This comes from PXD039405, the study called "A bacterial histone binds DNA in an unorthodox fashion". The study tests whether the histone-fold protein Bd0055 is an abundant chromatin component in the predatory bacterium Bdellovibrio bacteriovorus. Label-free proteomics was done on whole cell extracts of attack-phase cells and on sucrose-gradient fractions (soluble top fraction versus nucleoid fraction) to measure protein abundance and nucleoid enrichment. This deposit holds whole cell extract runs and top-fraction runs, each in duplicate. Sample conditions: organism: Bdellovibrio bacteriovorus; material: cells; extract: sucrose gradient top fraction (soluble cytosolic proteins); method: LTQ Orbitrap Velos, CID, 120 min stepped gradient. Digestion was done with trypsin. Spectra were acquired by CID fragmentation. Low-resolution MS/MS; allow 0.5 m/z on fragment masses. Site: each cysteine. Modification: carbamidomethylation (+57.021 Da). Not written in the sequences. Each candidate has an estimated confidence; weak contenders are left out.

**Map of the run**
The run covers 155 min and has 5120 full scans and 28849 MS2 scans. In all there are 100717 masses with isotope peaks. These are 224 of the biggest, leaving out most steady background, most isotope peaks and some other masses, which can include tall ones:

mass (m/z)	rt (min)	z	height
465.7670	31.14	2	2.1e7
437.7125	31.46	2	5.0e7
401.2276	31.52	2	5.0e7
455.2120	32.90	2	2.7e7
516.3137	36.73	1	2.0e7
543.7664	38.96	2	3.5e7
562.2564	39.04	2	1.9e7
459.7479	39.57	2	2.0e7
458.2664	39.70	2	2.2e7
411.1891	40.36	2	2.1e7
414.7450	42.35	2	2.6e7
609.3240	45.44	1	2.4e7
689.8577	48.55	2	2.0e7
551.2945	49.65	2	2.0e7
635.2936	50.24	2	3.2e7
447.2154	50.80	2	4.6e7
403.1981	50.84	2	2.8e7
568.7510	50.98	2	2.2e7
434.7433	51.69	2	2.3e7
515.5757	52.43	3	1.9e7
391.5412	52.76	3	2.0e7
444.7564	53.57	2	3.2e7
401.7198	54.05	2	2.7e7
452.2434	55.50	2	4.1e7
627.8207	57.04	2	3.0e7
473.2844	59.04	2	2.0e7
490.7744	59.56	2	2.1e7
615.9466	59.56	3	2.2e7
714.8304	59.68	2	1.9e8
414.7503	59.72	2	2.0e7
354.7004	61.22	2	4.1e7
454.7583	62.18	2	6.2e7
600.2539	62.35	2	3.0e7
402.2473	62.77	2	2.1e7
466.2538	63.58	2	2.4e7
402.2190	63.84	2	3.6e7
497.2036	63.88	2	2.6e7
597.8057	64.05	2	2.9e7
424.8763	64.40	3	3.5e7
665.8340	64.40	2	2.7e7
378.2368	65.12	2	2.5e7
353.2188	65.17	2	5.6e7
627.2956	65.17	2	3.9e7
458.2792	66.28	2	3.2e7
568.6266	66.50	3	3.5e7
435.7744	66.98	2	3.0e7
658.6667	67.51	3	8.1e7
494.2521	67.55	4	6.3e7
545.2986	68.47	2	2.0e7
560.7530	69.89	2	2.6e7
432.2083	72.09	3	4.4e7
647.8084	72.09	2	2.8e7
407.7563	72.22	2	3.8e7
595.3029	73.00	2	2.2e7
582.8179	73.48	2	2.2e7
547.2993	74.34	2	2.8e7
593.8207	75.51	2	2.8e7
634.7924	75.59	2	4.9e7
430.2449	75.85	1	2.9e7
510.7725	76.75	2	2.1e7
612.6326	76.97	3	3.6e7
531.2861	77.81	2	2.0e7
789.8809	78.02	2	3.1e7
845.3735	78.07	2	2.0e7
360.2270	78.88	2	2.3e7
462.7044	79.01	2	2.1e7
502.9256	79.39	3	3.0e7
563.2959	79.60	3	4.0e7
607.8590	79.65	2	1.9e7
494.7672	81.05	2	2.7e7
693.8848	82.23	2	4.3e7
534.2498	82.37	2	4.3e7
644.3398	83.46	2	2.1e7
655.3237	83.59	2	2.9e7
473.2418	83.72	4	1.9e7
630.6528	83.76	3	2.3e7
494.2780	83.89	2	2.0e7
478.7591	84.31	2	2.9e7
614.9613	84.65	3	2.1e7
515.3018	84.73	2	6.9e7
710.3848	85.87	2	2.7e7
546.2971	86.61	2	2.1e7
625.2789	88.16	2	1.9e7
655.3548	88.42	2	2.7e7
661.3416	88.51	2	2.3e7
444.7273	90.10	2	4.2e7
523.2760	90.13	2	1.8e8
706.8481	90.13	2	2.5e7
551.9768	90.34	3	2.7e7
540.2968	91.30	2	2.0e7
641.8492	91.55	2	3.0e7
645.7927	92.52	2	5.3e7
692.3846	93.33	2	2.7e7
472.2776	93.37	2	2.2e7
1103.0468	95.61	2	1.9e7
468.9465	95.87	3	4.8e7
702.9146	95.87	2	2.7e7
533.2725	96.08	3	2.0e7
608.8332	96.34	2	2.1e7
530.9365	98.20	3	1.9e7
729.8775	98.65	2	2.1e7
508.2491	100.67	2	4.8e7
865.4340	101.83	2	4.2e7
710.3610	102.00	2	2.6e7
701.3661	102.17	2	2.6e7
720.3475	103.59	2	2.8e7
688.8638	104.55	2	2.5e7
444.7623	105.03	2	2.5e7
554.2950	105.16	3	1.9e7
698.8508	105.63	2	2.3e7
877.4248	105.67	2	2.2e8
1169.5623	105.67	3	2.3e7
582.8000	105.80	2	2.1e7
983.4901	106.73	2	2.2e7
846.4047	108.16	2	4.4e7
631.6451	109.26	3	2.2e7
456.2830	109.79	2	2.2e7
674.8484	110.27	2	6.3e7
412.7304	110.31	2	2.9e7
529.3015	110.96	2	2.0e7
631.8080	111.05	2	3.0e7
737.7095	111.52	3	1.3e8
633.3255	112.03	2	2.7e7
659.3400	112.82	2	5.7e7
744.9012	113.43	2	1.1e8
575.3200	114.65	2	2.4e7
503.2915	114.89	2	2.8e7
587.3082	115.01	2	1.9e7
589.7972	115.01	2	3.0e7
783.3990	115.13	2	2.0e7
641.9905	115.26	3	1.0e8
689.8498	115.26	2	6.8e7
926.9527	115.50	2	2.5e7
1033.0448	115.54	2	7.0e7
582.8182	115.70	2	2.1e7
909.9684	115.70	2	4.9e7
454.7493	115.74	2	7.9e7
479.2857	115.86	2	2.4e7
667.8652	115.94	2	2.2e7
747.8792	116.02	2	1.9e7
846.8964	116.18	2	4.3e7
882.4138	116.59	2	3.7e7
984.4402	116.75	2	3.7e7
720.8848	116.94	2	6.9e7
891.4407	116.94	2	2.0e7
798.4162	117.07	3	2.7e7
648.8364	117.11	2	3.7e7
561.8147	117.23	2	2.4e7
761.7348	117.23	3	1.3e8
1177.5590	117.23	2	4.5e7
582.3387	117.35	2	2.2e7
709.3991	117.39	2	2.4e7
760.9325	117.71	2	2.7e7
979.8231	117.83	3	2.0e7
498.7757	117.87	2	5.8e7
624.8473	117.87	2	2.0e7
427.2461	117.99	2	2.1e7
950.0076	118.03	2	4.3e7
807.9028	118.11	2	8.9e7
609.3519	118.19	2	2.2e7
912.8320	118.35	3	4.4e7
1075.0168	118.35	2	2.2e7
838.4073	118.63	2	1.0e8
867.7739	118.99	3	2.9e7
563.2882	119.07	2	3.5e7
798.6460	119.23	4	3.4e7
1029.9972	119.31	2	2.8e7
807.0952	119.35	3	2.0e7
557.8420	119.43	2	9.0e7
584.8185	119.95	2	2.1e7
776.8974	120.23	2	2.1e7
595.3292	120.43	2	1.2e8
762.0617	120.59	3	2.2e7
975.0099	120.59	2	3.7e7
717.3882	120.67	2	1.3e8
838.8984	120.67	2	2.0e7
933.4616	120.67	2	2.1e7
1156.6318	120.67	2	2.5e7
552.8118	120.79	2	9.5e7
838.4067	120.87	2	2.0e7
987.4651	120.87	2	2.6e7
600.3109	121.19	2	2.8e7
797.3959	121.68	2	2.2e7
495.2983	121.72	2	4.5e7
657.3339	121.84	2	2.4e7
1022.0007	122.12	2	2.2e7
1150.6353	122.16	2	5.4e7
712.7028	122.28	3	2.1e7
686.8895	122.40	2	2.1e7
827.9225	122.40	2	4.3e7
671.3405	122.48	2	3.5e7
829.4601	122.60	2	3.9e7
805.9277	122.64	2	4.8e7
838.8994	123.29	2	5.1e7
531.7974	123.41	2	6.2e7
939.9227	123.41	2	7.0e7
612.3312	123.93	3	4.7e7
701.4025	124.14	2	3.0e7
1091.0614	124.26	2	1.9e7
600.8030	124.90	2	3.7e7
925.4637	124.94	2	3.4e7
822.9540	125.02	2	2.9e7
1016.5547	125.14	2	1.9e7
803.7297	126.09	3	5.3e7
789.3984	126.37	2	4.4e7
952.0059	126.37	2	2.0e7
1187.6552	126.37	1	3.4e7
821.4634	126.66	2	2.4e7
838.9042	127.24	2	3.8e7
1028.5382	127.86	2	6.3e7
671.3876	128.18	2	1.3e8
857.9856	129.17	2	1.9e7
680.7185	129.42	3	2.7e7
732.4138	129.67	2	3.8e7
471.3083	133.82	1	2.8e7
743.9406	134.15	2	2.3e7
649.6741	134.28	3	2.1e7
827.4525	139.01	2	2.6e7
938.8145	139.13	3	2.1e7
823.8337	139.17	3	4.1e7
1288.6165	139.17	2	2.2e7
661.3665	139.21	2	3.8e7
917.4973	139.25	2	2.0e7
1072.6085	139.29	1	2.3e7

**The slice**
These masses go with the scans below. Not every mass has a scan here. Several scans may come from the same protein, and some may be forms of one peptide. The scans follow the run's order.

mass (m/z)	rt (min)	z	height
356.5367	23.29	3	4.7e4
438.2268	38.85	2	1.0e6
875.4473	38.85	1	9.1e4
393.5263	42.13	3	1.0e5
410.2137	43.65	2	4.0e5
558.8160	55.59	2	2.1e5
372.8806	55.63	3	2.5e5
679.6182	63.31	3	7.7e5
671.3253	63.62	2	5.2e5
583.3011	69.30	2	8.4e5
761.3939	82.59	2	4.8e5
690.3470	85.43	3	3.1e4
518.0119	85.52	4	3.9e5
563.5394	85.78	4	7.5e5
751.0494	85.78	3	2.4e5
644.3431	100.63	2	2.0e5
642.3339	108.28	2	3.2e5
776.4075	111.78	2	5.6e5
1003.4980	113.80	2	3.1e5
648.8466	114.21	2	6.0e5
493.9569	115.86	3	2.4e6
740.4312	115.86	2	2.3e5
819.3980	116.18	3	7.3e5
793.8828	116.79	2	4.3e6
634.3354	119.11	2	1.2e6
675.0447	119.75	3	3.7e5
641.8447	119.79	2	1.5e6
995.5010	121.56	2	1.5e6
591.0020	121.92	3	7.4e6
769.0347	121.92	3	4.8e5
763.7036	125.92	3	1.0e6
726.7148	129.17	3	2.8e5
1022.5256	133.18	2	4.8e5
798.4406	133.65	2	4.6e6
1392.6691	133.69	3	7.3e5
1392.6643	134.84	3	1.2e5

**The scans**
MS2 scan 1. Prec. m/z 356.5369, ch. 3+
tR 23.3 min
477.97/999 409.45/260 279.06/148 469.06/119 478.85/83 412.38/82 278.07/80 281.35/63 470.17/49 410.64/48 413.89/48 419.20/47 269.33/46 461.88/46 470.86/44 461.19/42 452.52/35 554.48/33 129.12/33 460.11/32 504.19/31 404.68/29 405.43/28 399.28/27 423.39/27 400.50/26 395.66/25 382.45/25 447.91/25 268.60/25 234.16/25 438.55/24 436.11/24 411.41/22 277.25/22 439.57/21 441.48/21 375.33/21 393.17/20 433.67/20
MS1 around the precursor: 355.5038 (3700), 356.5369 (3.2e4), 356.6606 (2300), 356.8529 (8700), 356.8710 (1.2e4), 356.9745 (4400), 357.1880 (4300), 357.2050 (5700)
Peak annotations: y7 2+ (409.45), y4 (419.20), y8-H2O 2+ or y8-NH3 2+ (469.06), y8 2+ (477.97)
Leading candidate: IHRELGNTK, 99%
Protein: diguanylate cyclase (Bd3766, Q6MGZ9)

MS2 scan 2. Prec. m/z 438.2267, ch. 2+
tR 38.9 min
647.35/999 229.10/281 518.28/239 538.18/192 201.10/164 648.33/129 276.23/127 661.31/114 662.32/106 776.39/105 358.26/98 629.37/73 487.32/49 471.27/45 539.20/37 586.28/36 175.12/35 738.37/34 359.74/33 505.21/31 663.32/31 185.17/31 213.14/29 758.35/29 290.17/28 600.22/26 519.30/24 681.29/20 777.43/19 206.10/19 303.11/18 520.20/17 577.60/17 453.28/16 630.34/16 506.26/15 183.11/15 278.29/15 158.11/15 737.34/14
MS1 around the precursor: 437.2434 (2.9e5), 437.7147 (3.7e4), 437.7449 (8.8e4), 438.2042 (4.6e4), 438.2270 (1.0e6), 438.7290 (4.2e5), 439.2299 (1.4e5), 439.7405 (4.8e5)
Peak annotations: y1 (175.12), a2 (201.10), b2 (229.10), y2 (276.23), b3 (358.26), b4-H2O (453.28), b4 (471.27), y4 (518.28), y4 M+1 (519.30), b5 (600.22), y5-H2O (629.37), y5 (647.35), y5 M+1 (648.33), y6-H2O (758.35), y6 (776.39), y6 M+1 (777.43)
Leading candidate: VEELETR, 99%
Protein: Uncharacterized protein (Bd0739, Q6MPV1)

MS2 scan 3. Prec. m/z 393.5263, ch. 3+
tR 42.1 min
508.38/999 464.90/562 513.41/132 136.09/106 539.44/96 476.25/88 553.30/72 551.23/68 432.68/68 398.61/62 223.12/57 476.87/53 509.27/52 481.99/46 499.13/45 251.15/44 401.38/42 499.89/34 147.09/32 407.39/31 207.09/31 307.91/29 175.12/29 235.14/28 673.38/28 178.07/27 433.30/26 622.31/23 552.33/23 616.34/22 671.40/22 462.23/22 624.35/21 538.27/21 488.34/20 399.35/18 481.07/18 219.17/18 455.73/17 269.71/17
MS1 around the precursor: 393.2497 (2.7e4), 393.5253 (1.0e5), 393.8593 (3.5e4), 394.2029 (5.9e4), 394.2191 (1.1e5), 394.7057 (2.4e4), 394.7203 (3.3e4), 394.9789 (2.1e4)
Peak annotations: imm(Y) (136.09), y1 (175.12), a2 (223.12), b2 (251.15), y3 (401.38), y6 2+ (407.39), y7 2+ (464.90), b4-H2O (476.25), y8 2+ (508.38), y4 (538.27)
Leading candidate: YSDQM[+15.9949]HLIR, 99%
Protein: diguanylate cyclase (Bd3766, Q6MGZ9)

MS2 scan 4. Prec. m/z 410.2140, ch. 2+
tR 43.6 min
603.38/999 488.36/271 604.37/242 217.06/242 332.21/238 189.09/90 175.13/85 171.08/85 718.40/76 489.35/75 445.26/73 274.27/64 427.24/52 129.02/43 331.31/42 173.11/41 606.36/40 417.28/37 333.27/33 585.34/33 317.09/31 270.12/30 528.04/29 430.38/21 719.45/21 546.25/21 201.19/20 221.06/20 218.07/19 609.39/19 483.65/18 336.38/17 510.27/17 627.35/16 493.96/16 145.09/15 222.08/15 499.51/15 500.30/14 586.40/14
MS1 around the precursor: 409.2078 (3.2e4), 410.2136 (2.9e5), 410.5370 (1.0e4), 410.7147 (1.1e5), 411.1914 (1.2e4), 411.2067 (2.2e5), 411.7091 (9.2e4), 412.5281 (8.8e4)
Peak annotations: y1 (175.13), a2 (189.09), b2 (217.06), y2 (274.27), b3 (332.21), a4 (417.28), b4-H2O (427.24), b4 (445.26), y4 (488.36), y4 M+1 (489.35), b5 (546.25), y5-H2O (585.34), y5 (603.38), y5 M+1 (604.37), b6-H2O (627.35), y6 (718.40), y6 M+1 (719.45)
Leading candidate: TDDLTVR, 99%
Protein: Uncharacterized protein (Bd0739, Q6MPV1)

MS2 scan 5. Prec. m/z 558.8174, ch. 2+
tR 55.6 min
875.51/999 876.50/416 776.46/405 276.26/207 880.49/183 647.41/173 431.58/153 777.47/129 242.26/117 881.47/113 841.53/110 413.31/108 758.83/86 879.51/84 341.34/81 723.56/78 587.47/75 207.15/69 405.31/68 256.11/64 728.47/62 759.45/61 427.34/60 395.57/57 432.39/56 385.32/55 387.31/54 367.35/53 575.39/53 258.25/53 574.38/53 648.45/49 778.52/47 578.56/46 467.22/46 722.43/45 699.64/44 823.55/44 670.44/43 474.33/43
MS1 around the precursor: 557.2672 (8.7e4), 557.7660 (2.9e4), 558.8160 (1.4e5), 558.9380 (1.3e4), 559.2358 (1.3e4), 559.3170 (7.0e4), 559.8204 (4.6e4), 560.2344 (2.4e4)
Against scan 2, this peptide measures about 241.18 Da heavier. Shared peaks include scan 2's y2, y5 and y6. Moved by the same mass: that scan's b5 to 841.53 (b7 here).
Peak annotations: b2 (242.26), y2-H2O (258.25), y2 (276.26), b3 (341.34), y3-H2O (387.31), y3 (405.31), y5 (647.41), y5 M+1 (648.45), y6-NH3 (759.45), y6 (776.46), y6 M+1 (777.47), b7-H2O (823.55), b7 (841.53), y7 (875.51), y7 M+1 (876.50)
Leading candidate: IKVEELETR, 99%
Protein: Uncharacterized protein (Bd0739, Q6MPV1)

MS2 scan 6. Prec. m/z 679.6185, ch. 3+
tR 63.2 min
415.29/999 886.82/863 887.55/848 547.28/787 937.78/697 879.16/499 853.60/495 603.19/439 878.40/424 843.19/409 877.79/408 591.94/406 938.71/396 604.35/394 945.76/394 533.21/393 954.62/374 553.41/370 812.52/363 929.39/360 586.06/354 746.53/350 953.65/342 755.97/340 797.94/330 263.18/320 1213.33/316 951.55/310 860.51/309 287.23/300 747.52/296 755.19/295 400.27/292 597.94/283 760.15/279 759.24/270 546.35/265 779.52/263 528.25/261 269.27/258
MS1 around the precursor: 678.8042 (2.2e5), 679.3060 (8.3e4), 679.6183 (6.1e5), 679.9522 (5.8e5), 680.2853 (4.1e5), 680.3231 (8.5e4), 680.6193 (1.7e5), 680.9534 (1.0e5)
Peak annotations: none made
Leading candidate: no peptide assigned

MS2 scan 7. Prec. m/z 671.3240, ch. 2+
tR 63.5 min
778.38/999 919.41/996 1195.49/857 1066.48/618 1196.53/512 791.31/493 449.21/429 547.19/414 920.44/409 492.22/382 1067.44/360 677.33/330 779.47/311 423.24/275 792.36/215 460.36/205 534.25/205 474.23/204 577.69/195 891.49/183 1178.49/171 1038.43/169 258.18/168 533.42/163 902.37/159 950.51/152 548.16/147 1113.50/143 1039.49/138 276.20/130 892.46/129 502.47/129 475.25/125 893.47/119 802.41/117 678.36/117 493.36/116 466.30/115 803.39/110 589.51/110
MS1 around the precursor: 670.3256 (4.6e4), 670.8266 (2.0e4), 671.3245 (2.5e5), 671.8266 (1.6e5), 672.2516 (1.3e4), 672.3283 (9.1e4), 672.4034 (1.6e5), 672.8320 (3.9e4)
Peak annotations: y2-H2O (258.18), y2 (276.20), y3 (423.24), b3 (449.21), b7 2+ (460.36), y4-NH3 (534.25), b4-NH3 (547.19), b4-NH3 M+1 (548.16), b5 (677.33), b5 M+1 (678.36), y6 (778.38), y6 M+1 (779.47), b6 (791.31), b6 M+1 (792.36), b7-NH3 (902.37), b7 (919.41), b7 M+1 (920.44), b8 (1066.48), b8 M+1 (1067.44), b9-NH3 (1178.49), b9 (1195.49), b9 M+1 (1196.53)
Leading candidate: RYEDLNQFEK, 99%
Protein: diguanylate cyclase (Bd3766, Q6MGZ9)

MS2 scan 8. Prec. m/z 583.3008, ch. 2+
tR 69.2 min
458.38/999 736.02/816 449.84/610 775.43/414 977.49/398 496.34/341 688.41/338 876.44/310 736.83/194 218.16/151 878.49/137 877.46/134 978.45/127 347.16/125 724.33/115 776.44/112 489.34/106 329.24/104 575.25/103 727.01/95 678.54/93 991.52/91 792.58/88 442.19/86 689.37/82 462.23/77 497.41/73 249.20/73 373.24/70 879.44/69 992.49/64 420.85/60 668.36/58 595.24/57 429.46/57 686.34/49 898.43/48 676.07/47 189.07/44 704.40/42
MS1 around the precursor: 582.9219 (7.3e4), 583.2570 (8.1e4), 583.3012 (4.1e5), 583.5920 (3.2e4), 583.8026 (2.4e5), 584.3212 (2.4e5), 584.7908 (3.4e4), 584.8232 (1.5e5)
Peak annotations: b2 (189.07), y2 (218.16), y3-H2O (329.24), y3 (347.16), b4-H2O (373.24), y4 (462.23), y9 2+ (489.34), y5 (575.25), b7-H2O (686.34), y6 (688.41), y6 M+1 (689.37), b7 (704.40), y7 (775.43), y7 M+1 (776.44), y8 (876.44), y8 M+1 (877.46), y9 (977.49), y9 M+1 (978.45), a10 (991.52)
Leading candidate: TSTTSLIDEAK, 99%
Protein: diguanylate cyclase (Bd3766, Q6MGZ9)

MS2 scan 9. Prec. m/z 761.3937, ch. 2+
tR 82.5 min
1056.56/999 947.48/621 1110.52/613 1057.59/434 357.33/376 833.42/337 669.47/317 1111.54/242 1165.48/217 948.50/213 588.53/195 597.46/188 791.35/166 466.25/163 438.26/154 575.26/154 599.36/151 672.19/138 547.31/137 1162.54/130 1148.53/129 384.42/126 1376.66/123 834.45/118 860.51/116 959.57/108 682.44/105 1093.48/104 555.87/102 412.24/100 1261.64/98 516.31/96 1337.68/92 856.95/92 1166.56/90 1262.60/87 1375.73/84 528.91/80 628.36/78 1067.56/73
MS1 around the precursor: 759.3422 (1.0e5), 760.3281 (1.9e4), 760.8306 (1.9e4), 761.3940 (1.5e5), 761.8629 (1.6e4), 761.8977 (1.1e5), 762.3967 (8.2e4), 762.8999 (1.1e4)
Peak annotations: y3 (357.33), b5 (412.24), a6 (547.31), y9 2+ (555.87), b6 (575.26), y5 (599.36), y12 2+ (669.47), y7 (833.42), y7 M+1 (834.45), y8 (947.48), y8 M+1 (948.50), y9-NH3 (1093.48), y9 (1110.52), y9 M+1 (1111.54), b11-NH3 (1148.53), b11 (1165.48), b11 M+1 (1166.56), y12 (1337.68), b13 (1375.73)
Leading candidate: ALGGLYNSM[+15.9949]NQPLK, 99%
Protein: diguanylate cyclase (Bd3766, Q6MGZ9)

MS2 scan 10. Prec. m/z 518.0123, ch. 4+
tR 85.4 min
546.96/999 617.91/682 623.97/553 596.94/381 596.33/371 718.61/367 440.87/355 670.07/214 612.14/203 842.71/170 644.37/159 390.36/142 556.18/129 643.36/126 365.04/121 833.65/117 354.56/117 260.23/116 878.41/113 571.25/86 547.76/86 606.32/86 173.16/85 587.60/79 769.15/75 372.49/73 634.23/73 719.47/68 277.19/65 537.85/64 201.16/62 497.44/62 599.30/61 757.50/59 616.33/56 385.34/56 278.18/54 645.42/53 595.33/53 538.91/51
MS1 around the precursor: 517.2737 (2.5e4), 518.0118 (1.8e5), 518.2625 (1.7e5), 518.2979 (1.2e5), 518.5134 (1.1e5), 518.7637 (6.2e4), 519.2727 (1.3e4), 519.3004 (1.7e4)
Peak annotations: a2 (173.16), b2 (201.16), y6 2+ (354.56), y10 3+ (365.04), y7 2+ (390.36), y8 2+ (440.87), y9 2+ (497.44), y10-H2O 2+ (537.85), y10 2+ (546.96), y5 (571.25), b11 2+ (595.33), y11 2+ (596.33), a6 (606.32), b6-H2O (616.33), y17 3+ (623.97), b6 (634.23), y12 2+ (670.07), y13 2+ (718.61), y14 2+ (769.15), y15-H2O 2+ (833.65), y15 2+ (842.71), b8 (878.41)
Leading candidate: SLGQM[+15.9949]TPFVVLTAHGDHSR, 99%
Protein: Two-component response regulator (Bd0299, Q6MR02)

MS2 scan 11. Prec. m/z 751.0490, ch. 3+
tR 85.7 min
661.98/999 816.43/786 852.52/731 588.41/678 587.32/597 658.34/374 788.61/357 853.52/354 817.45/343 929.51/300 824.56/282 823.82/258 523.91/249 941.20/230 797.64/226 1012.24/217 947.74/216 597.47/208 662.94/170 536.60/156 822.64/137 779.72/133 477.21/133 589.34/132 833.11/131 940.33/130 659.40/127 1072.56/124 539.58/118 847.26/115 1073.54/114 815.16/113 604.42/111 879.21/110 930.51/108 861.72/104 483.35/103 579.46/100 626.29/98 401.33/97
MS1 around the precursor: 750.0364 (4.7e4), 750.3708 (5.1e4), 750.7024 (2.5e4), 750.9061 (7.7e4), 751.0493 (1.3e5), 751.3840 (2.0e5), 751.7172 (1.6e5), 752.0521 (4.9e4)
Peak annotations: y3 (401.33), b4-H2O (477.21), y5 (587.32), b10-H2O 2+ (588.41), b10 2+ (597.47), y6 (658.34), y6 M+1 (659.40), b11 2+ (661.98), b14-H2O 2+ (788.61), b14 2+ (797.64), y8 (816.43), y8 M+1 (817.45), y15 2+ (822.64), b15 2+ (833.11), b16-H2O 2+ (852.52), b16 2+ (861.72), y16 2+ (879.21), y9 (929.51), y9 M+1 (930.51), y17 2+ (947.74), y18 2+ (1012.24)
Leading candidate: EVEHLRGENEELASAGEIIR, 99%
Protein: Uncharacterized protein (Bd0739, Q6MPV1)

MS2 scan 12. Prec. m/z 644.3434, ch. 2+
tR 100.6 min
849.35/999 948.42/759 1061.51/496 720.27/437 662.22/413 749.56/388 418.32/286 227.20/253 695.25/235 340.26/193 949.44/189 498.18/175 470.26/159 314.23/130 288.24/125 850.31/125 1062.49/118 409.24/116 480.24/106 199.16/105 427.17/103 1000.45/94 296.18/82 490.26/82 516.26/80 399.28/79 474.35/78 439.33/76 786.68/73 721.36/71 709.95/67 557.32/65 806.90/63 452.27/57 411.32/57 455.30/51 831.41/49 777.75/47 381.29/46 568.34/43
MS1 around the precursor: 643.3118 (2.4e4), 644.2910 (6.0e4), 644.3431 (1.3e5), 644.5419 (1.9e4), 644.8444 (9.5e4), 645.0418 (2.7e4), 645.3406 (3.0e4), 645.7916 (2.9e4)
Peak annotations: a2 (199.16), b2 (227.20), y2 (288.24), b3 (340.26), a4 (411.32), b4 (439.33), y4 (490.26), b5 (568.34), y6 (720.27), y6 M+1 (721.36), y7-H2O (831.41), y7 (849.35), y7 M+1 (850.31), y8 (948.42), y8 M+1 (949.44), b9 (1000.45), y9 (1061.51), y9 M+1 (1062.49)
Leading candidate: LLIVEDDSDIR, 99%
Protein: Two-component response regulator (Bd0299, Q6MR02)

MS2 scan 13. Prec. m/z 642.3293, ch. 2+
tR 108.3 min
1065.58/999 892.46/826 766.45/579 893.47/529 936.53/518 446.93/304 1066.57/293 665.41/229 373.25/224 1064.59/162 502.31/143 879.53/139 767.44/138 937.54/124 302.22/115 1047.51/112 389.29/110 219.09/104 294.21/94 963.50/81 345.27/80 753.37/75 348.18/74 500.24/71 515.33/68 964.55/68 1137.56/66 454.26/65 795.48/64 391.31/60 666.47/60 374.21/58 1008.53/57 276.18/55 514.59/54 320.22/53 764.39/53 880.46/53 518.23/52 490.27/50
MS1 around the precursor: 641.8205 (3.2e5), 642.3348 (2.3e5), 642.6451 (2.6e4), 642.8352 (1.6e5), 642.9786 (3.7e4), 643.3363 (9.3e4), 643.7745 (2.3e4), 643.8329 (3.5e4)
Peak annotations: b2 (219.09), y2 (276.18), a3 (320.22), b3 (348.18), y3 (389.29), a5 (490.27), b5-H2O (500.24), y4 (502.31), b5 (518.23), y5 (665.41), y5 M+1 (666.47), b7-H2O (764.39), y6 (766.45), y6 M+1 (767.44), y7 (879.53), y7 M+1 (880.46), y8 (936.53), y8 M+1 (937.54), b9 (1008.53), y9-H2O (1047.51), y9 (1065.58), y9 M+1 (1066.57), b10 (1137.56)
Leading candidate: AM[+15.9949]EGLTYLLEK, 99%
Protein: diguanylate cyclase (Bd3766, Q6MGZ9)

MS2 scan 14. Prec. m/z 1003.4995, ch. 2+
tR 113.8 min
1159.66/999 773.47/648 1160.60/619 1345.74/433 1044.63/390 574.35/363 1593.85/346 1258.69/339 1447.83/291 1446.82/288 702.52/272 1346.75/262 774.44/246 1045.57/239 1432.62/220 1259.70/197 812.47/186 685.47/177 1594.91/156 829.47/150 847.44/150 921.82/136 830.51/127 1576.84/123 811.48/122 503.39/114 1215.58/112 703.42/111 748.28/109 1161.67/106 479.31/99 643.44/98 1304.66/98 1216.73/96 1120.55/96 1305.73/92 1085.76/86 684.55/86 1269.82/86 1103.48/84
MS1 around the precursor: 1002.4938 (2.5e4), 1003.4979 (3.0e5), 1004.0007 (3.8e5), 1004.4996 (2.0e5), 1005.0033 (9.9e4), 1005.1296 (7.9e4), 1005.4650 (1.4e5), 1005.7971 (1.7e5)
Peak annotations: y4 (503.39), y5 (574.35), b7-H2O (643.44), y6-NH3 (685.47), y6 (702.52), y6 M+1 (703.42), b8 (748.28), y7 (773.47), y7 M+1 (774.44), b9-H2O (829.47), b9 (847.44), y10 (1044.63), y10 M+1 (1045.57), b12-NH3 (1103.48), b12 (1120.55), y11 (1159.66), y11 M+1 (1160.60), b13-H2O (1215.58), b13-H2O M+1 (1216.73), y12 (1258.69), y12 M+1 (1259.70), b14 (1304.66), b14 M+1 (1305.73), y13 (1345.74), y13 M+1 (1346.75), b15 (1432.62), y14 (1446.82), y14 M+1 (1447.83), y15-NH3 (1576.84), y15 (1593.85), y15 M+1 (1594.91)
Leading candidate: GAANVM[+15.9949]TSVDASLAQAENLK, 85% or GSANVMTSVDASLAQAENLK, 10%
Protein: Uncharacterized protein (Bd0739, Q6MPV1)

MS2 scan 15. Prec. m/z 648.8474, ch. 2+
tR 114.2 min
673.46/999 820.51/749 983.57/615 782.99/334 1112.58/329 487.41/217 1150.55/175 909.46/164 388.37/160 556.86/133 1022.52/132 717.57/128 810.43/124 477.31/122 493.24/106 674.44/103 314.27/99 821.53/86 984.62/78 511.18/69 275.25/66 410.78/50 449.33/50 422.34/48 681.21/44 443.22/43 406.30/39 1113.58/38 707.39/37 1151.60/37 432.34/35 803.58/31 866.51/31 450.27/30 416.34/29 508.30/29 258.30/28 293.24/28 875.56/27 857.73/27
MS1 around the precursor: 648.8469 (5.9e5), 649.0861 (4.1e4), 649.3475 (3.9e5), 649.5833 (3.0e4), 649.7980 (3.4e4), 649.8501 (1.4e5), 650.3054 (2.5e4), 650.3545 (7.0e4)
Peak annotations: y2-NH3 (258.30), y2 (275.25), b3 (314.27), y3 (388.37), y7 2+ (410.78), a4 (449.33), b4 (477.31), y4 (487.41), y9 2+ (556.86), y6 (673.46), y6 M+1 (674.44), y7-NH3 (803.58), b7 (810.43), y7 (820.51), y7 M+1 (821.53), b8 (909.46), y8 (983.57), y8 M+1 (984.62), b9 (1022.52), y9 (1112.58), y9 M+1 (1113.58), b10 (1150.55), b10 M+1 (1151.60)
Leading candidate: ALEYFGEVLQK, 99%
Protein: diguanylate cyclase (Bd3766, Q6MGZ9)

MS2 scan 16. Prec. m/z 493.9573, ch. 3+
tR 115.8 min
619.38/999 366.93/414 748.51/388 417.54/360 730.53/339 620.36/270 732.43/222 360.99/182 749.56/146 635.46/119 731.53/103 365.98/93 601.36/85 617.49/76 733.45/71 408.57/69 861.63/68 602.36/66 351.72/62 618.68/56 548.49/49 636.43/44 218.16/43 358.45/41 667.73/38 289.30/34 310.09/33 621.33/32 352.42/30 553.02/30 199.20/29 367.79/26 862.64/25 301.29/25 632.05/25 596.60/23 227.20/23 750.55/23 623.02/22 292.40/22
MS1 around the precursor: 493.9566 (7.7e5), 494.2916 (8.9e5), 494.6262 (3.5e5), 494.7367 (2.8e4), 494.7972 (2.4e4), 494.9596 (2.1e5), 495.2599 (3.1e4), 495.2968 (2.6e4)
Peak annotations: y3 (289.30), b7-H2O 2+ (365.98), y7 2+ (366.93), b5 (548.49), b10 2+ (553.02), b11 2+ (596.60), y6-H2O (601.36), b6-H2O (617.49), y6 (619.38), y6 M+1 (620.36), b12 2+ (632.05), b6 (635.46), b6 M+1 (636.43), b7-H2O (730.53), b7-H2O M+1 (731.53), y7 (732.43), y7 M+1 (733.45), b7 (748.51), b7 M+1 (749.56), b8 (861.63), b8 M+1 (862.64)
Leading candidate: ALHLLSLIENSAAK, 99%
Protein: diguanylate cyclase (Bd3766, Q6MGZ9)

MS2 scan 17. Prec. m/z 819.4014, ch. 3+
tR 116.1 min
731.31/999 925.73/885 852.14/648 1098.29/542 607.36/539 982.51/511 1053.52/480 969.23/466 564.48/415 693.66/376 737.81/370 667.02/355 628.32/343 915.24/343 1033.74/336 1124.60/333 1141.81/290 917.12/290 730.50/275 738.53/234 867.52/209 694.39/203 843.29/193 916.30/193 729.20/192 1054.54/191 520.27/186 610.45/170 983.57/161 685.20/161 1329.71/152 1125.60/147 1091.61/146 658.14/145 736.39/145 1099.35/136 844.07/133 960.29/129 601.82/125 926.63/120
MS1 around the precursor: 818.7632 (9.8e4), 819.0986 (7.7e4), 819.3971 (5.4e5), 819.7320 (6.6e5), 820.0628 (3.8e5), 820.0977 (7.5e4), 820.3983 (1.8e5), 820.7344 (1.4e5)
Peak annotations: y4 (520.27), y5 (607.36), b12 2+ or y11-H2O 2+ (610.45), b13 2+ (667.02), b7 (694.39), y6-H2O (736.39), b15 2+ (737.81), b17 2+ (852.14), y7 (867.52), b18 2+ (925.73), b19 2+ (969.23), y8 (982.51), y8 M+1 (983.57), b20 2+ (1033.74), y9 (1053.52), y9 M+1 (1054.54), b11 (1091.61), b21 2+ (1098.29), y10 (1124.60), y10 M+1 (1125.60), b22 2+ (1141.81)
Leading candidate: AHGLNSNPNSVQLAADIFSEESR, 99%
Protein: diguanylate cyclase (Bd3766, Q6MGZ9)

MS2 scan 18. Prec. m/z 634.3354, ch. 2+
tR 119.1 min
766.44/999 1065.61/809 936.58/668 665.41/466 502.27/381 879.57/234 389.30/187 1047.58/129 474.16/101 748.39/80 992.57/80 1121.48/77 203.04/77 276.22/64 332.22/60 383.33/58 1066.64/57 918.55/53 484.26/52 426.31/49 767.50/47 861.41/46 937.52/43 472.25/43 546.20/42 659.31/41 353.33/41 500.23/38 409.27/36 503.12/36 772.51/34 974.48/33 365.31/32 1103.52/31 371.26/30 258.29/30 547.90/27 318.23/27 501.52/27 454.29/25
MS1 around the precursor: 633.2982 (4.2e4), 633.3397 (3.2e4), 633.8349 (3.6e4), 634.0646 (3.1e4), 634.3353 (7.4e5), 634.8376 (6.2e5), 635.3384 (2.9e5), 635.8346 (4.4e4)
Compared with scan 13, this peptide measures about 15.99 Da lighter. Recurring here: that scan's y2, y3, y5, y6, y7, y8 and y9. Moved by the same mass: scan 13's b2 to 203.04, b3 to 332.22, b9 to 992.57, b10 to 1121.48.
Peak annotations: b2 (203.04), y2 (276.22), b3 (332.22), y3 (389.30), b5 or y4 (502.27), y5 (665.41), b7-H2O (748.39), y6 (766.44), y6 M+1 (767.50), b8-H2O (861.41), y7 (879.57), y8-H2O (918.55), y8 (936.58), y8 M+1 (937.52), b9-H2O (974.48), b9 (992.57), y9-H2O (1047.58), y9 (1065.61), y9 M+1 (1066.64), b10-H2O (1103.52), b10 (1121.48)
Leading candidate: AMEGLTYLLEK, 99%
Protein: diguanylate cyclase (Bd3766, Q6MGZ9)

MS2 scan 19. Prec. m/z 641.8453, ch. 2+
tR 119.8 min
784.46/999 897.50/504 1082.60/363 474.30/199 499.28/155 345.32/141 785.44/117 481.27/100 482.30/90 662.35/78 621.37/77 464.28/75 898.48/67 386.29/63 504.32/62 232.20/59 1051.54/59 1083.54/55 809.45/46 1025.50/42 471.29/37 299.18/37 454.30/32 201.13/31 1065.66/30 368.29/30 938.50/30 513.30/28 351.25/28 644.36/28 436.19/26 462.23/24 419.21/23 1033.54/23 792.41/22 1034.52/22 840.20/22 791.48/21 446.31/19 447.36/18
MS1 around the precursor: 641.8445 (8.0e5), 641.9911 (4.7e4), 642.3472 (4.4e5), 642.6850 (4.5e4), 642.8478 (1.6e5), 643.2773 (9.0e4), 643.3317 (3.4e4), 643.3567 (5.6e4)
Peak annotations: b2 (201.13), y2 (232.20), y3 (345.32), b4-H2O (368.29), b4 (386.29), a5 (471.29), y4 (474.30), b5-H2O (481.27), b5 (499.28), y8-H2O 2+ (504.32), y8 2+ (513.30), y5 (621.37), b6-H2O (644.36), b6 (662.35), y6 (784.46), y6 M+1 (785.44), b7-H2O (791.48), b7-NH3 (792.41), b7 (809.45), y7 (897.50), y7 M+1 (898.48), b8 (938.50), y8 (1025.50), b9-H2O (1033.54), b9 (1051.54), y9-NH3 (1065.66), y9 (1082.60), y9 M+1 (1083.54)
Leading candidate: SLGQLYFELGR, 99%
Protein: diguanylate cyclase (Bd3766, Q6MGZ9)

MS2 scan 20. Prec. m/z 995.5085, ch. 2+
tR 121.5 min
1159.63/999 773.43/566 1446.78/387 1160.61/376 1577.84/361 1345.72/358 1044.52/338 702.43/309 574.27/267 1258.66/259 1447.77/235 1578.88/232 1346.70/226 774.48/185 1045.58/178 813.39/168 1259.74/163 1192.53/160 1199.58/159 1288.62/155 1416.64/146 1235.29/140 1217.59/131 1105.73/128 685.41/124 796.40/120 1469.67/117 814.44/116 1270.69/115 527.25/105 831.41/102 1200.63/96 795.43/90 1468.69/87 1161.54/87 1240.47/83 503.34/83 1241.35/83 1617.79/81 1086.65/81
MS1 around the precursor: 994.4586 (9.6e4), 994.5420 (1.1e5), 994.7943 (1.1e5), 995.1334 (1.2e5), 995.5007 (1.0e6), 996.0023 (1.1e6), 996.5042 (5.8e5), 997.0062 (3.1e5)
Relative to scan 14, the neutral mass is about 15.98 Da lighter. Recurring here: that scan's y5, y6, y7, y10, y11, y12, y13 and y14. Shifted by that mass: scan 14's b9 to 831.41, b14 to 1288.62, b15 to 1416.64, y15 to 1577.84.
Peak annotations: y4 (503.34), b6-NH3 (527.25), y5 (574.27), y6-NH3 (685.41), y6 (702.43), y7 (773.43), y7 M+1 (774.48), b9-H2O (813.39), b9 (831.41), y10 (1044.52), y10 M+1 (1045.58), y11 (1159.63), y11 M+1 (1160.61), b13-H2O (1199.58), b13-H2O M+1 (1200.63), b13 (1217.59), y12 (1258.66), y12 M+1 (1259.74), b14-H2O (1270.69), b14 (1288.62), y13 (1345.72), y13 M+1 (1346.70), b15 (1416.64), y14 (1446.78), y14 M+1 (1447.77), b16-H2O (1469.67), y15 (1577.84), y15 M+1 (1578.88)
Leading candidate: GAANVMTSVDASLAQAENLK, 90%
Protein: Uncharacterized protein (Bd0739, Q6MPV1)

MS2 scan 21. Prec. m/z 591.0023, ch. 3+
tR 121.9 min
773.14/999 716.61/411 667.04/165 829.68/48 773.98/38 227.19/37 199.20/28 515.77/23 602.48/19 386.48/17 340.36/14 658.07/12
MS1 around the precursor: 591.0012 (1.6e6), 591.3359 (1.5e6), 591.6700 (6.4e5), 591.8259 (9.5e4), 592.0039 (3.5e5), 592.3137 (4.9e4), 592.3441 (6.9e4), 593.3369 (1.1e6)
Peak annotations: a2 (199.20), b2 (227.19), b3 (340.36), y13 3+ (515.77), y11 2+ (667.04), y12 2+ (716.61), y13 2+ (773.14), y14 2+ (829.68)
Leading candidate: LLIVEDDSDIRELLK, 99%
Protein: Two-component response regulator (Bd0299, Q6MR02)

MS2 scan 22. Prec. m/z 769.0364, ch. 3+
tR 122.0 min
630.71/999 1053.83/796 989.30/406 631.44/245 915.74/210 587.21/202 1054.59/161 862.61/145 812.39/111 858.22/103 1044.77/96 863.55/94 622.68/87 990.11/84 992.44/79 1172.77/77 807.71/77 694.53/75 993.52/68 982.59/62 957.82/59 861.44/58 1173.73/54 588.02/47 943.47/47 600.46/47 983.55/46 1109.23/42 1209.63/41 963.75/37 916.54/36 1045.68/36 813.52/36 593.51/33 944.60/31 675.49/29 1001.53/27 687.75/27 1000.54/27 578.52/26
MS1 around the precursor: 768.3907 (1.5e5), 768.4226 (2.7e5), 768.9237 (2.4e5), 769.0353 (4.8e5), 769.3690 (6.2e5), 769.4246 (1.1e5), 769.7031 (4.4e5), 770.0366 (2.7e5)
Peak annotations: y10 2+ (593.51), y12 2+ (694.53), y7 (812.39), y7 M+1 (813.52), y15 2+ (858.22), y16 2+ (915.74), y8 (943.47), y8 M+1 (944.60), y17 2+ (989.30), y18-H2O 2+ (1044.77), y18 2+ (1053.83)
Leading candidate: AQEFDTILSDIEMPHM[+15.9949]NGLK, 90% or AQEFDTILSDIEM[+15.9949]PHMNGLK, 5%
Protein: Two-component response regulator (Bd0299, Q6MR02)

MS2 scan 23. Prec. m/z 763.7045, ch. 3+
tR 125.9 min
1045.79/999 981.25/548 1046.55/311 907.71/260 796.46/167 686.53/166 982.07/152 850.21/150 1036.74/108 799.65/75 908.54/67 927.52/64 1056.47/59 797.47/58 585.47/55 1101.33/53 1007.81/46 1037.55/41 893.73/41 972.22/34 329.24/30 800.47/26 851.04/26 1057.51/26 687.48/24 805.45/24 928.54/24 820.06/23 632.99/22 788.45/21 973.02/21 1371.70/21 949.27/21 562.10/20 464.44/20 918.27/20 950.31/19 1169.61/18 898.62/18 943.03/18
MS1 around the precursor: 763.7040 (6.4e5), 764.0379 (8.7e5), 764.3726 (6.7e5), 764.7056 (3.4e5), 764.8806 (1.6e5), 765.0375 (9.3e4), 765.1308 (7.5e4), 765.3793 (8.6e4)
Compared with scan 22, this peptide measures about 16.00 Da lighter. Shifted by that mass, divided by the ion's charge: scan 22's y7 to 796.46, y8 to 927.52, y10 2+ to 585.47, y12 2+ to 686.53, y15 2+ to 850.21.
Peak annotations: b3 (329.24), y8 2+ (464.44), y10 2+ (585.47), y12 2+ (686.53), b7-NH3 (788.45), y7 (796.46), y7 M+1 (797.47), y14 2+ (799.65), b7 (805.45), y15 2+ (850.21), y16 2+ (907.71), y8 (927.52), y8 M+1 (928.54), y17 2+ (981.25), y18-H2O 2+ (1036.74), y18 2+ (1045.79), y9 (1056.47), y9 M+1 (1057.51), y10 (1169.61), y12 (1371.70)
Leading candidate: AQEFDTILSDIEMPHMNGLK, 99%
Protein: Two-component response regulator (Bd0299, Q6MR02)

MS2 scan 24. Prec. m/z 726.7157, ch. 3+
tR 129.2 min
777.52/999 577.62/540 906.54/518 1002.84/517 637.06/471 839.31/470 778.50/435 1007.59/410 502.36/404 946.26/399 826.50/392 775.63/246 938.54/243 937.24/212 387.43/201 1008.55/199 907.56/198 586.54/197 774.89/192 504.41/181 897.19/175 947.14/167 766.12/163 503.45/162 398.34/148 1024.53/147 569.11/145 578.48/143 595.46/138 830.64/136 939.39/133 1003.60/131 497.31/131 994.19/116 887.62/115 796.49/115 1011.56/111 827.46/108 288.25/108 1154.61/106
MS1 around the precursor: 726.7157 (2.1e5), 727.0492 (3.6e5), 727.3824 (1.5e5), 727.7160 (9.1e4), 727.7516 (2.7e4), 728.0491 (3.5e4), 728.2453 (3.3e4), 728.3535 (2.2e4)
Peak annotations: y2 (288.25), y3 (387.43), b3 (398.34), b4 (497.31), y4 (502.36), y4 M+1 (503.45), y9 2+ or b10-H2O 2+ (577.62), b10 2+ (586.54), b11 2+ (637.06), b13-H2O 2+ (766.12), b13 2+ (774.89), y6 (777.52), y6 M+1 (778.50), b7 (826.50), b7 M+1 (827.46), b14 2+ (839.31), b15-H2O 2+ (887.62), y7 (906.54), y7 M+1 (907.56), b16-H2O 2+ (937.24), y16-H2O 2+ (938.54), b16 2+ (946.26), b17 2+ (1002.84), y8 (1007.59), y8 M+1 (1008.55), b9 (1024.53), y9 (1154.61)
Leading candidate: FHLVLDTPTFTEFQDVLR, 99%
Protein: Uncharacterized protein (Bd1555, Q6MMR8)

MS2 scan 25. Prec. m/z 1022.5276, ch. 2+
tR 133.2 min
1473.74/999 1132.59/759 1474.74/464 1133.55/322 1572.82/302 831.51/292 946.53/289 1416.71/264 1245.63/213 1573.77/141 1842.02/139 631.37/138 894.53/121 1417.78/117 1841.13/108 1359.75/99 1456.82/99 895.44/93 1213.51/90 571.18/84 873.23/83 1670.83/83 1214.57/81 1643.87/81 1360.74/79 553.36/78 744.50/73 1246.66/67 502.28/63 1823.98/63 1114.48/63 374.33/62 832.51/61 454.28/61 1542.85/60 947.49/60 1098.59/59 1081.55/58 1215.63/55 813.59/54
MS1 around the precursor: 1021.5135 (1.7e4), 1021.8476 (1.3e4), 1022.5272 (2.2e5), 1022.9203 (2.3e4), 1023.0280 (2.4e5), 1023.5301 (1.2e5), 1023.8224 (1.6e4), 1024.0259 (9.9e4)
Peak annotations: y4 (374.33), b5-H2O (454.28), y5 (502.28), b6-H2O (553.36), b6 (571.18), y6 (631.37), y7 (744.50), y8 (831.51), y8 M+1 (832.51), y17 2+ (873.23), b10-H2O (894.53), y9 (946.53), y9 M+1 (947.49), b11-NH3 (1081.55), b11 (1098.59), y10-H2O (1114.48), y10 (1132.59), y10 M+1 (1133.55), b12 (1213.51), b12 M+1 (1214.57), y11 (1245.63), y11 M+1 (1246.66), y12 (1359.75), y12 M+1 (1360.74), y13 (1416.71), y13 M+1 (1417.78), y14-NH3 (1456.82), y14 (1473.74), y14 M+1 (1474.74), b15 (1542.85), y15 (1572.82), y15 M+1 (1573.77), y16 (1643.87), b16 (1670.83), b18-NH3 (1823.98), b18 (1841.13), b18 M+1 (1842.02)
Leading candidate: LDATAVGGNIWDSLEQGLGK, 99%
Protein: Uncharacterized protein (Bd0739, Q6MPV1)

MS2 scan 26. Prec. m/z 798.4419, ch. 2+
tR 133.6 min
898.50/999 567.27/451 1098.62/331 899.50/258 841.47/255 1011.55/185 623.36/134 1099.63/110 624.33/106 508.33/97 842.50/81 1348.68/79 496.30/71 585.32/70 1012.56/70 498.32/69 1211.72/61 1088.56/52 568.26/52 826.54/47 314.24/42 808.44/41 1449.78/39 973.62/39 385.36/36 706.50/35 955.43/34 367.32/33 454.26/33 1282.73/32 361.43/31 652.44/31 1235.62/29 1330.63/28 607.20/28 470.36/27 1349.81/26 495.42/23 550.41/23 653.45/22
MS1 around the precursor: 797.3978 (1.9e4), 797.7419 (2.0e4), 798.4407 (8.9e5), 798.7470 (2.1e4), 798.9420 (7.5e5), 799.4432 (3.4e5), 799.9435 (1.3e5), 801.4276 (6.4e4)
Peak annotations: b3 (314.24), y3 (361.43), b4-H2O (367.32), b4 (385.36), a5 (470.36), b5 (498.32), y4 (508.33), b6-H2O (567.27), b6-H2O M+1 (568.26), b6 (585.32), y5 (623.36), y13 2+ (706.50), b9-H2O (808.44), b9 (826.54), y7 (841.47), y7 M+1 (842.50), y8 (898.50), y8 M+1 (899.50), b10-H2O (955.43), b10 (973.62), y9 (1011.55), y9 M+1 (1012.56), b11 (1088.56), y10 (1098.62), y10 M+1 (1099.63), y11 (1211.72), b12 (1235.62), y12 (1282.73), b13-H2O (1330.63), b13 (1348.68), b13 M+1 (1349.81), b14 (1449.78)
Leading candidate: ALEALSLGAFDFITK, 99%
Protein: Two-component response regulator (Bd0299, Q6MR02)

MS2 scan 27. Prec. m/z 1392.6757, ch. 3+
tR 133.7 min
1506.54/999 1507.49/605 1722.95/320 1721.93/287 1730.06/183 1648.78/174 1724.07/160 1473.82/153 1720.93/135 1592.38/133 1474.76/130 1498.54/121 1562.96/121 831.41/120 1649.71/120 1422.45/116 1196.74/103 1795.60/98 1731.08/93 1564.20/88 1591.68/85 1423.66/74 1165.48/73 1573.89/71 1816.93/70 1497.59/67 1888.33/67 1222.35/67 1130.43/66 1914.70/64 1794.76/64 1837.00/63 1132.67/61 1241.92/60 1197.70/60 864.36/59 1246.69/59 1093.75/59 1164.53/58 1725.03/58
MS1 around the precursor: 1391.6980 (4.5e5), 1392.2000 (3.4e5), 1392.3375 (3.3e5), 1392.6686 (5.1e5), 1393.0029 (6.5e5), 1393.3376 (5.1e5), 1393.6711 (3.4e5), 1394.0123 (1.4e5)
Peak annotations: y8 (831.41), y10 (1132.67), b11 (1164.53), y27 2+ (1422.45), y29 2+ (1506.54), y15 (1573.89), y31 2+ (1591.68), y32 2+ (1648.78), y34 2+ (1794.76), y18 (1816.93), y36 2+ (1888.33)
Leading candidate: ANDTGEEYNGLPALATDENRLDATAVGGN[+0.9840]IWDSLEQGLGK, 40% or ANDTGEEYN[+0.9840]GLPALATDENRLDATAVGGNIWDSLEQGLGK, 20% or ANDTGEEYNGLPALATDENRLDATAVGGNIWDSLEQGLGK picked at isotope +1, 10% or ANDTGEEYNGLPALATDEN[+0.9840]RLDATAVGGNIWDSLEQGLGK, 5%
Protein: Uncharacterized protein (Bd0739, Q6MPV1), if the peptide is right

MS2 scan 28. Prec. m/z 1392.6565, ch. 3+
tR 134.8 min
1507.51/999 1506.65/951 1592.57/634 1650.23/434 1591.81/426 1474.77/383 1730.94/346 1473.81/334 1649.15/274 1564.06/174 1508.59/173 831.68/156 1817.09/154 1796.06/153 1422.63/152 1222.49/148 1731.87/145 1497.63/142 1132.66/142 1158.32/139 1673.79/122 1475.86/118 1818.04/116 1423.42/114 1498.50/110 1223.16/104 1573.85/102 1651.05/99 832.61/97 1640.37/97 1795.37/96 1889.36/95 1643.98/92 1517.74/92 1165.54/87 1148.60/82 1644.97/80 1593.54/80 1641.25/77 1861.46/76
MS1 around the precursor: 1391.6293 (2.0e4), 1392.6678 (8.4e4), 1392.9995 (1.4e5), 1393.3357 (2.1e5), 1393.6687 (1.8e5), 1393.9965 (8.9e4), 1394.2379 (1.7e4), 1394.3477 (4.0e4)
Peak annotations: y8 (831.68), y8 M+1 (832.61), y10 (1132.66), y22 2+ (1158.32), y23 2+ (1222.49), y27 2+ (1422.63), y14 (1474.77), y14 M+1 (1475.86), y29 2+ (1506.65), y15 (1573.85), y31 2+ (1591.81), y32 2+ (1649.15), y34 2+ (1795.37), y18 (1817.09), y18 M+1 (1818.04)
Leading candidate: ANDTGEEYNGLPALATDENRLDATAVGGN[+0.9840]IWDSLEQGLGK, 75% or ANDTGEEYNGLPALATDEN[+0.9840]RLDATAVGGNIWDSLEQGLGK, 5%
Protein: Uncharacterized protein (Bd0739, Q6MPV1), if the peptide is right

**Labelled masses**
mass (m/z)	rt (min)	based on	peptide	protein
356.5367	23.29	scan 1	IHRELGNTK	diguanylate cyclase (Q6MGZ9)
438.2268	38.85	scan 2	VEELETR	Uncharacterized protein (Q6MPV1)
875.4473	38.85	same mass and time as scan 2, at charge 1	VEELETR	Uncharacterized protein (Q6MPV1)
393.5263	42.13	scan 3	YSDQM[+15.9949]HLIR	diguanylate cyclase (Q6MGZ9)
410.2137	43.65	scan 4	TDDLTVR	Uncharacterized protein (Q6MPV1)
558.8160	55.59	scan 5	IKVEELETR	Uncharacterized protein (Q6MPV1)
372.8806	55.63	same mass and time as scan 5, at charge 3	IKVEELETR	Uncharacterized protein (Q6MPV1)
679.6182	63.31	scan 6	no label	-
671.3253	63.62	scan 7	RYEDLNQFEK	diguanylate cyclase (Q6MGZ9)
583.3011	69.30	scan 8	TSTTSLIDEAK	diguanylate cyclase (Q6MGZ9)
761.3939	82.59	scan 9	ALGGLYNSM[+15.9949]NQPLK	diguanylate cyclase (Q6MGZ9)
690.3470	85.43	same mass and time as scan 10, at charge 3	SLGQM[+15.9949]TPFVVLTAHGDHSR	Two-component response regulator (Q6MR02)
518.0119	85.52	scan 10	SLGQM[+15.9949]TPFVVLTAHGDHSR	Two-component response regulator (Q6MR02)
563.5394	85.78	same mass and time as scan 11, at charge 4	EVEHLRGENEELASAGEIIR	Uncharacterized protein (Q6MPV1)
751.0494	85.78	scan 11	EVEHLRGENEELASAGEIIR	Uncharacterized protein (Q6MPV1)
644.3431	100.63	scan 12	LLIVEDDSDIR	Two-component response regulator (Q6MR02)
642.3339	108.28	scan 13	AM[+15.9949]EGLTYLLEK	diguanylate cyclase (Q6MGZ9)
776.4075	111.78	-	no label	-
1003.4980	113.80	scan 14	GAANVM[+15.9949]TSVDASLAQAENLK	Uncharacterized protein (Q6MPV1)
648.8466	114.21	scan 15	ALEYFGEVLQK	diguanylate cyclase (Q6MGZ9)
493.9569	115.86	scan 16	ALHLLSLIENSAAK	diguanylate cyclase (Q6MGZ9)
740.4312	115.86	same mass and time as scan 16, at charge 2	ALHLLSLIENSAAK	diguanylate cyclase (Q6MGZ9)
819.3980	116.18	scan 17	AHGLNSNPNSVQLAADIFSEESR	diguanylate cyclase (Q6MGZ9)
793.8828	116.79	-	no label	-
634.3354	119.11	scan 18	AMEGLTYLLEK	diguanylate cyclase (Q6MGZ9)
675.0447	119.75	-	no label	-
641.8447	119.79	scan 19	SLGQLYFELGR	diguanylate cyclase (Q6MGZ9)
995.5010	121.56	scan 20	GAANVMTSVDASLAQAENLK	Uncharacterized protein (Q6MPV1)
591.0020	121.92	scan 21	LLIVEDDSDIRELLK	Two-component response regulator (Q6MR02)
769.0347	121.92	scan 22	AQEFDTILSDIEMPHM[+15.9949]NGLK (site uncertain)	Two-component response regulator (Q6MR02)
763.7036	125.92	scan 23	AQEFDTILSDIEMPHMNGLK	Two-component response regulator (Q6MR02)
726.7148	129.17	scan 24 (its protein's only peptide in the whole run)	FHLVLDTPTFTEFQDVLR	Uncharacterized protein (Q6MMR8) (rests on one peptide)
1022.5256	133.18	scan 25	LDATAVGGNIWDSLEQGLGK	Uncharacterized protein (Q6MPV1)
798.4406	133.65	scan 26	ALEALSLGAFDFITK	Two-component response regulator (Q6MR02)
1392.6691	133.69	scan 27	ANDTGEEYNGLPALATDENRLDATAVGGN[+0.9840]IWDSLEQGLGK (only a guess)	Uncharacterized protein (Q6MPV1), if the peptide is right
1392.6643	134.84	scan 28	ANDTGEEYNGLPALATDENRLDATAVGGN[+0.9840]IWDSLEQGLGK (uncertain)	Uncharacterized protein (Q6MPV1), if the peptide is right

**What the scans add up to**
- Scans 1, 3, 7, 8, 9, 13, 15, 16, 17, 18 and 19: 10 peptides of diguanylate cyclase (Bd3766, Q6MGZ9). These scans cover residues 29-39, 49-62, 126-136, 206-216, 236-245, 256-264, 272-285, 305-315, 333-355 and 376-384 of its 627 residues.
- Scans 2, 4, 5, 11, 14, 20 and 25: 6 peptides of Uncharacterized protein (Bd0739, Q6MPV1). These scans cover residues 53-72, 243-262, 274-293, 296-302 and 340-348 of its 448 residues. Scans 27 and 28 may belong here too.
- Scans 10, 12, 21, 22, 23 and 26: 5 peptides of Two-component response regulator (Bd0299, Q6MR02). These scans cover residues 11-25, 50-69 and 76-109 of its 167 residues.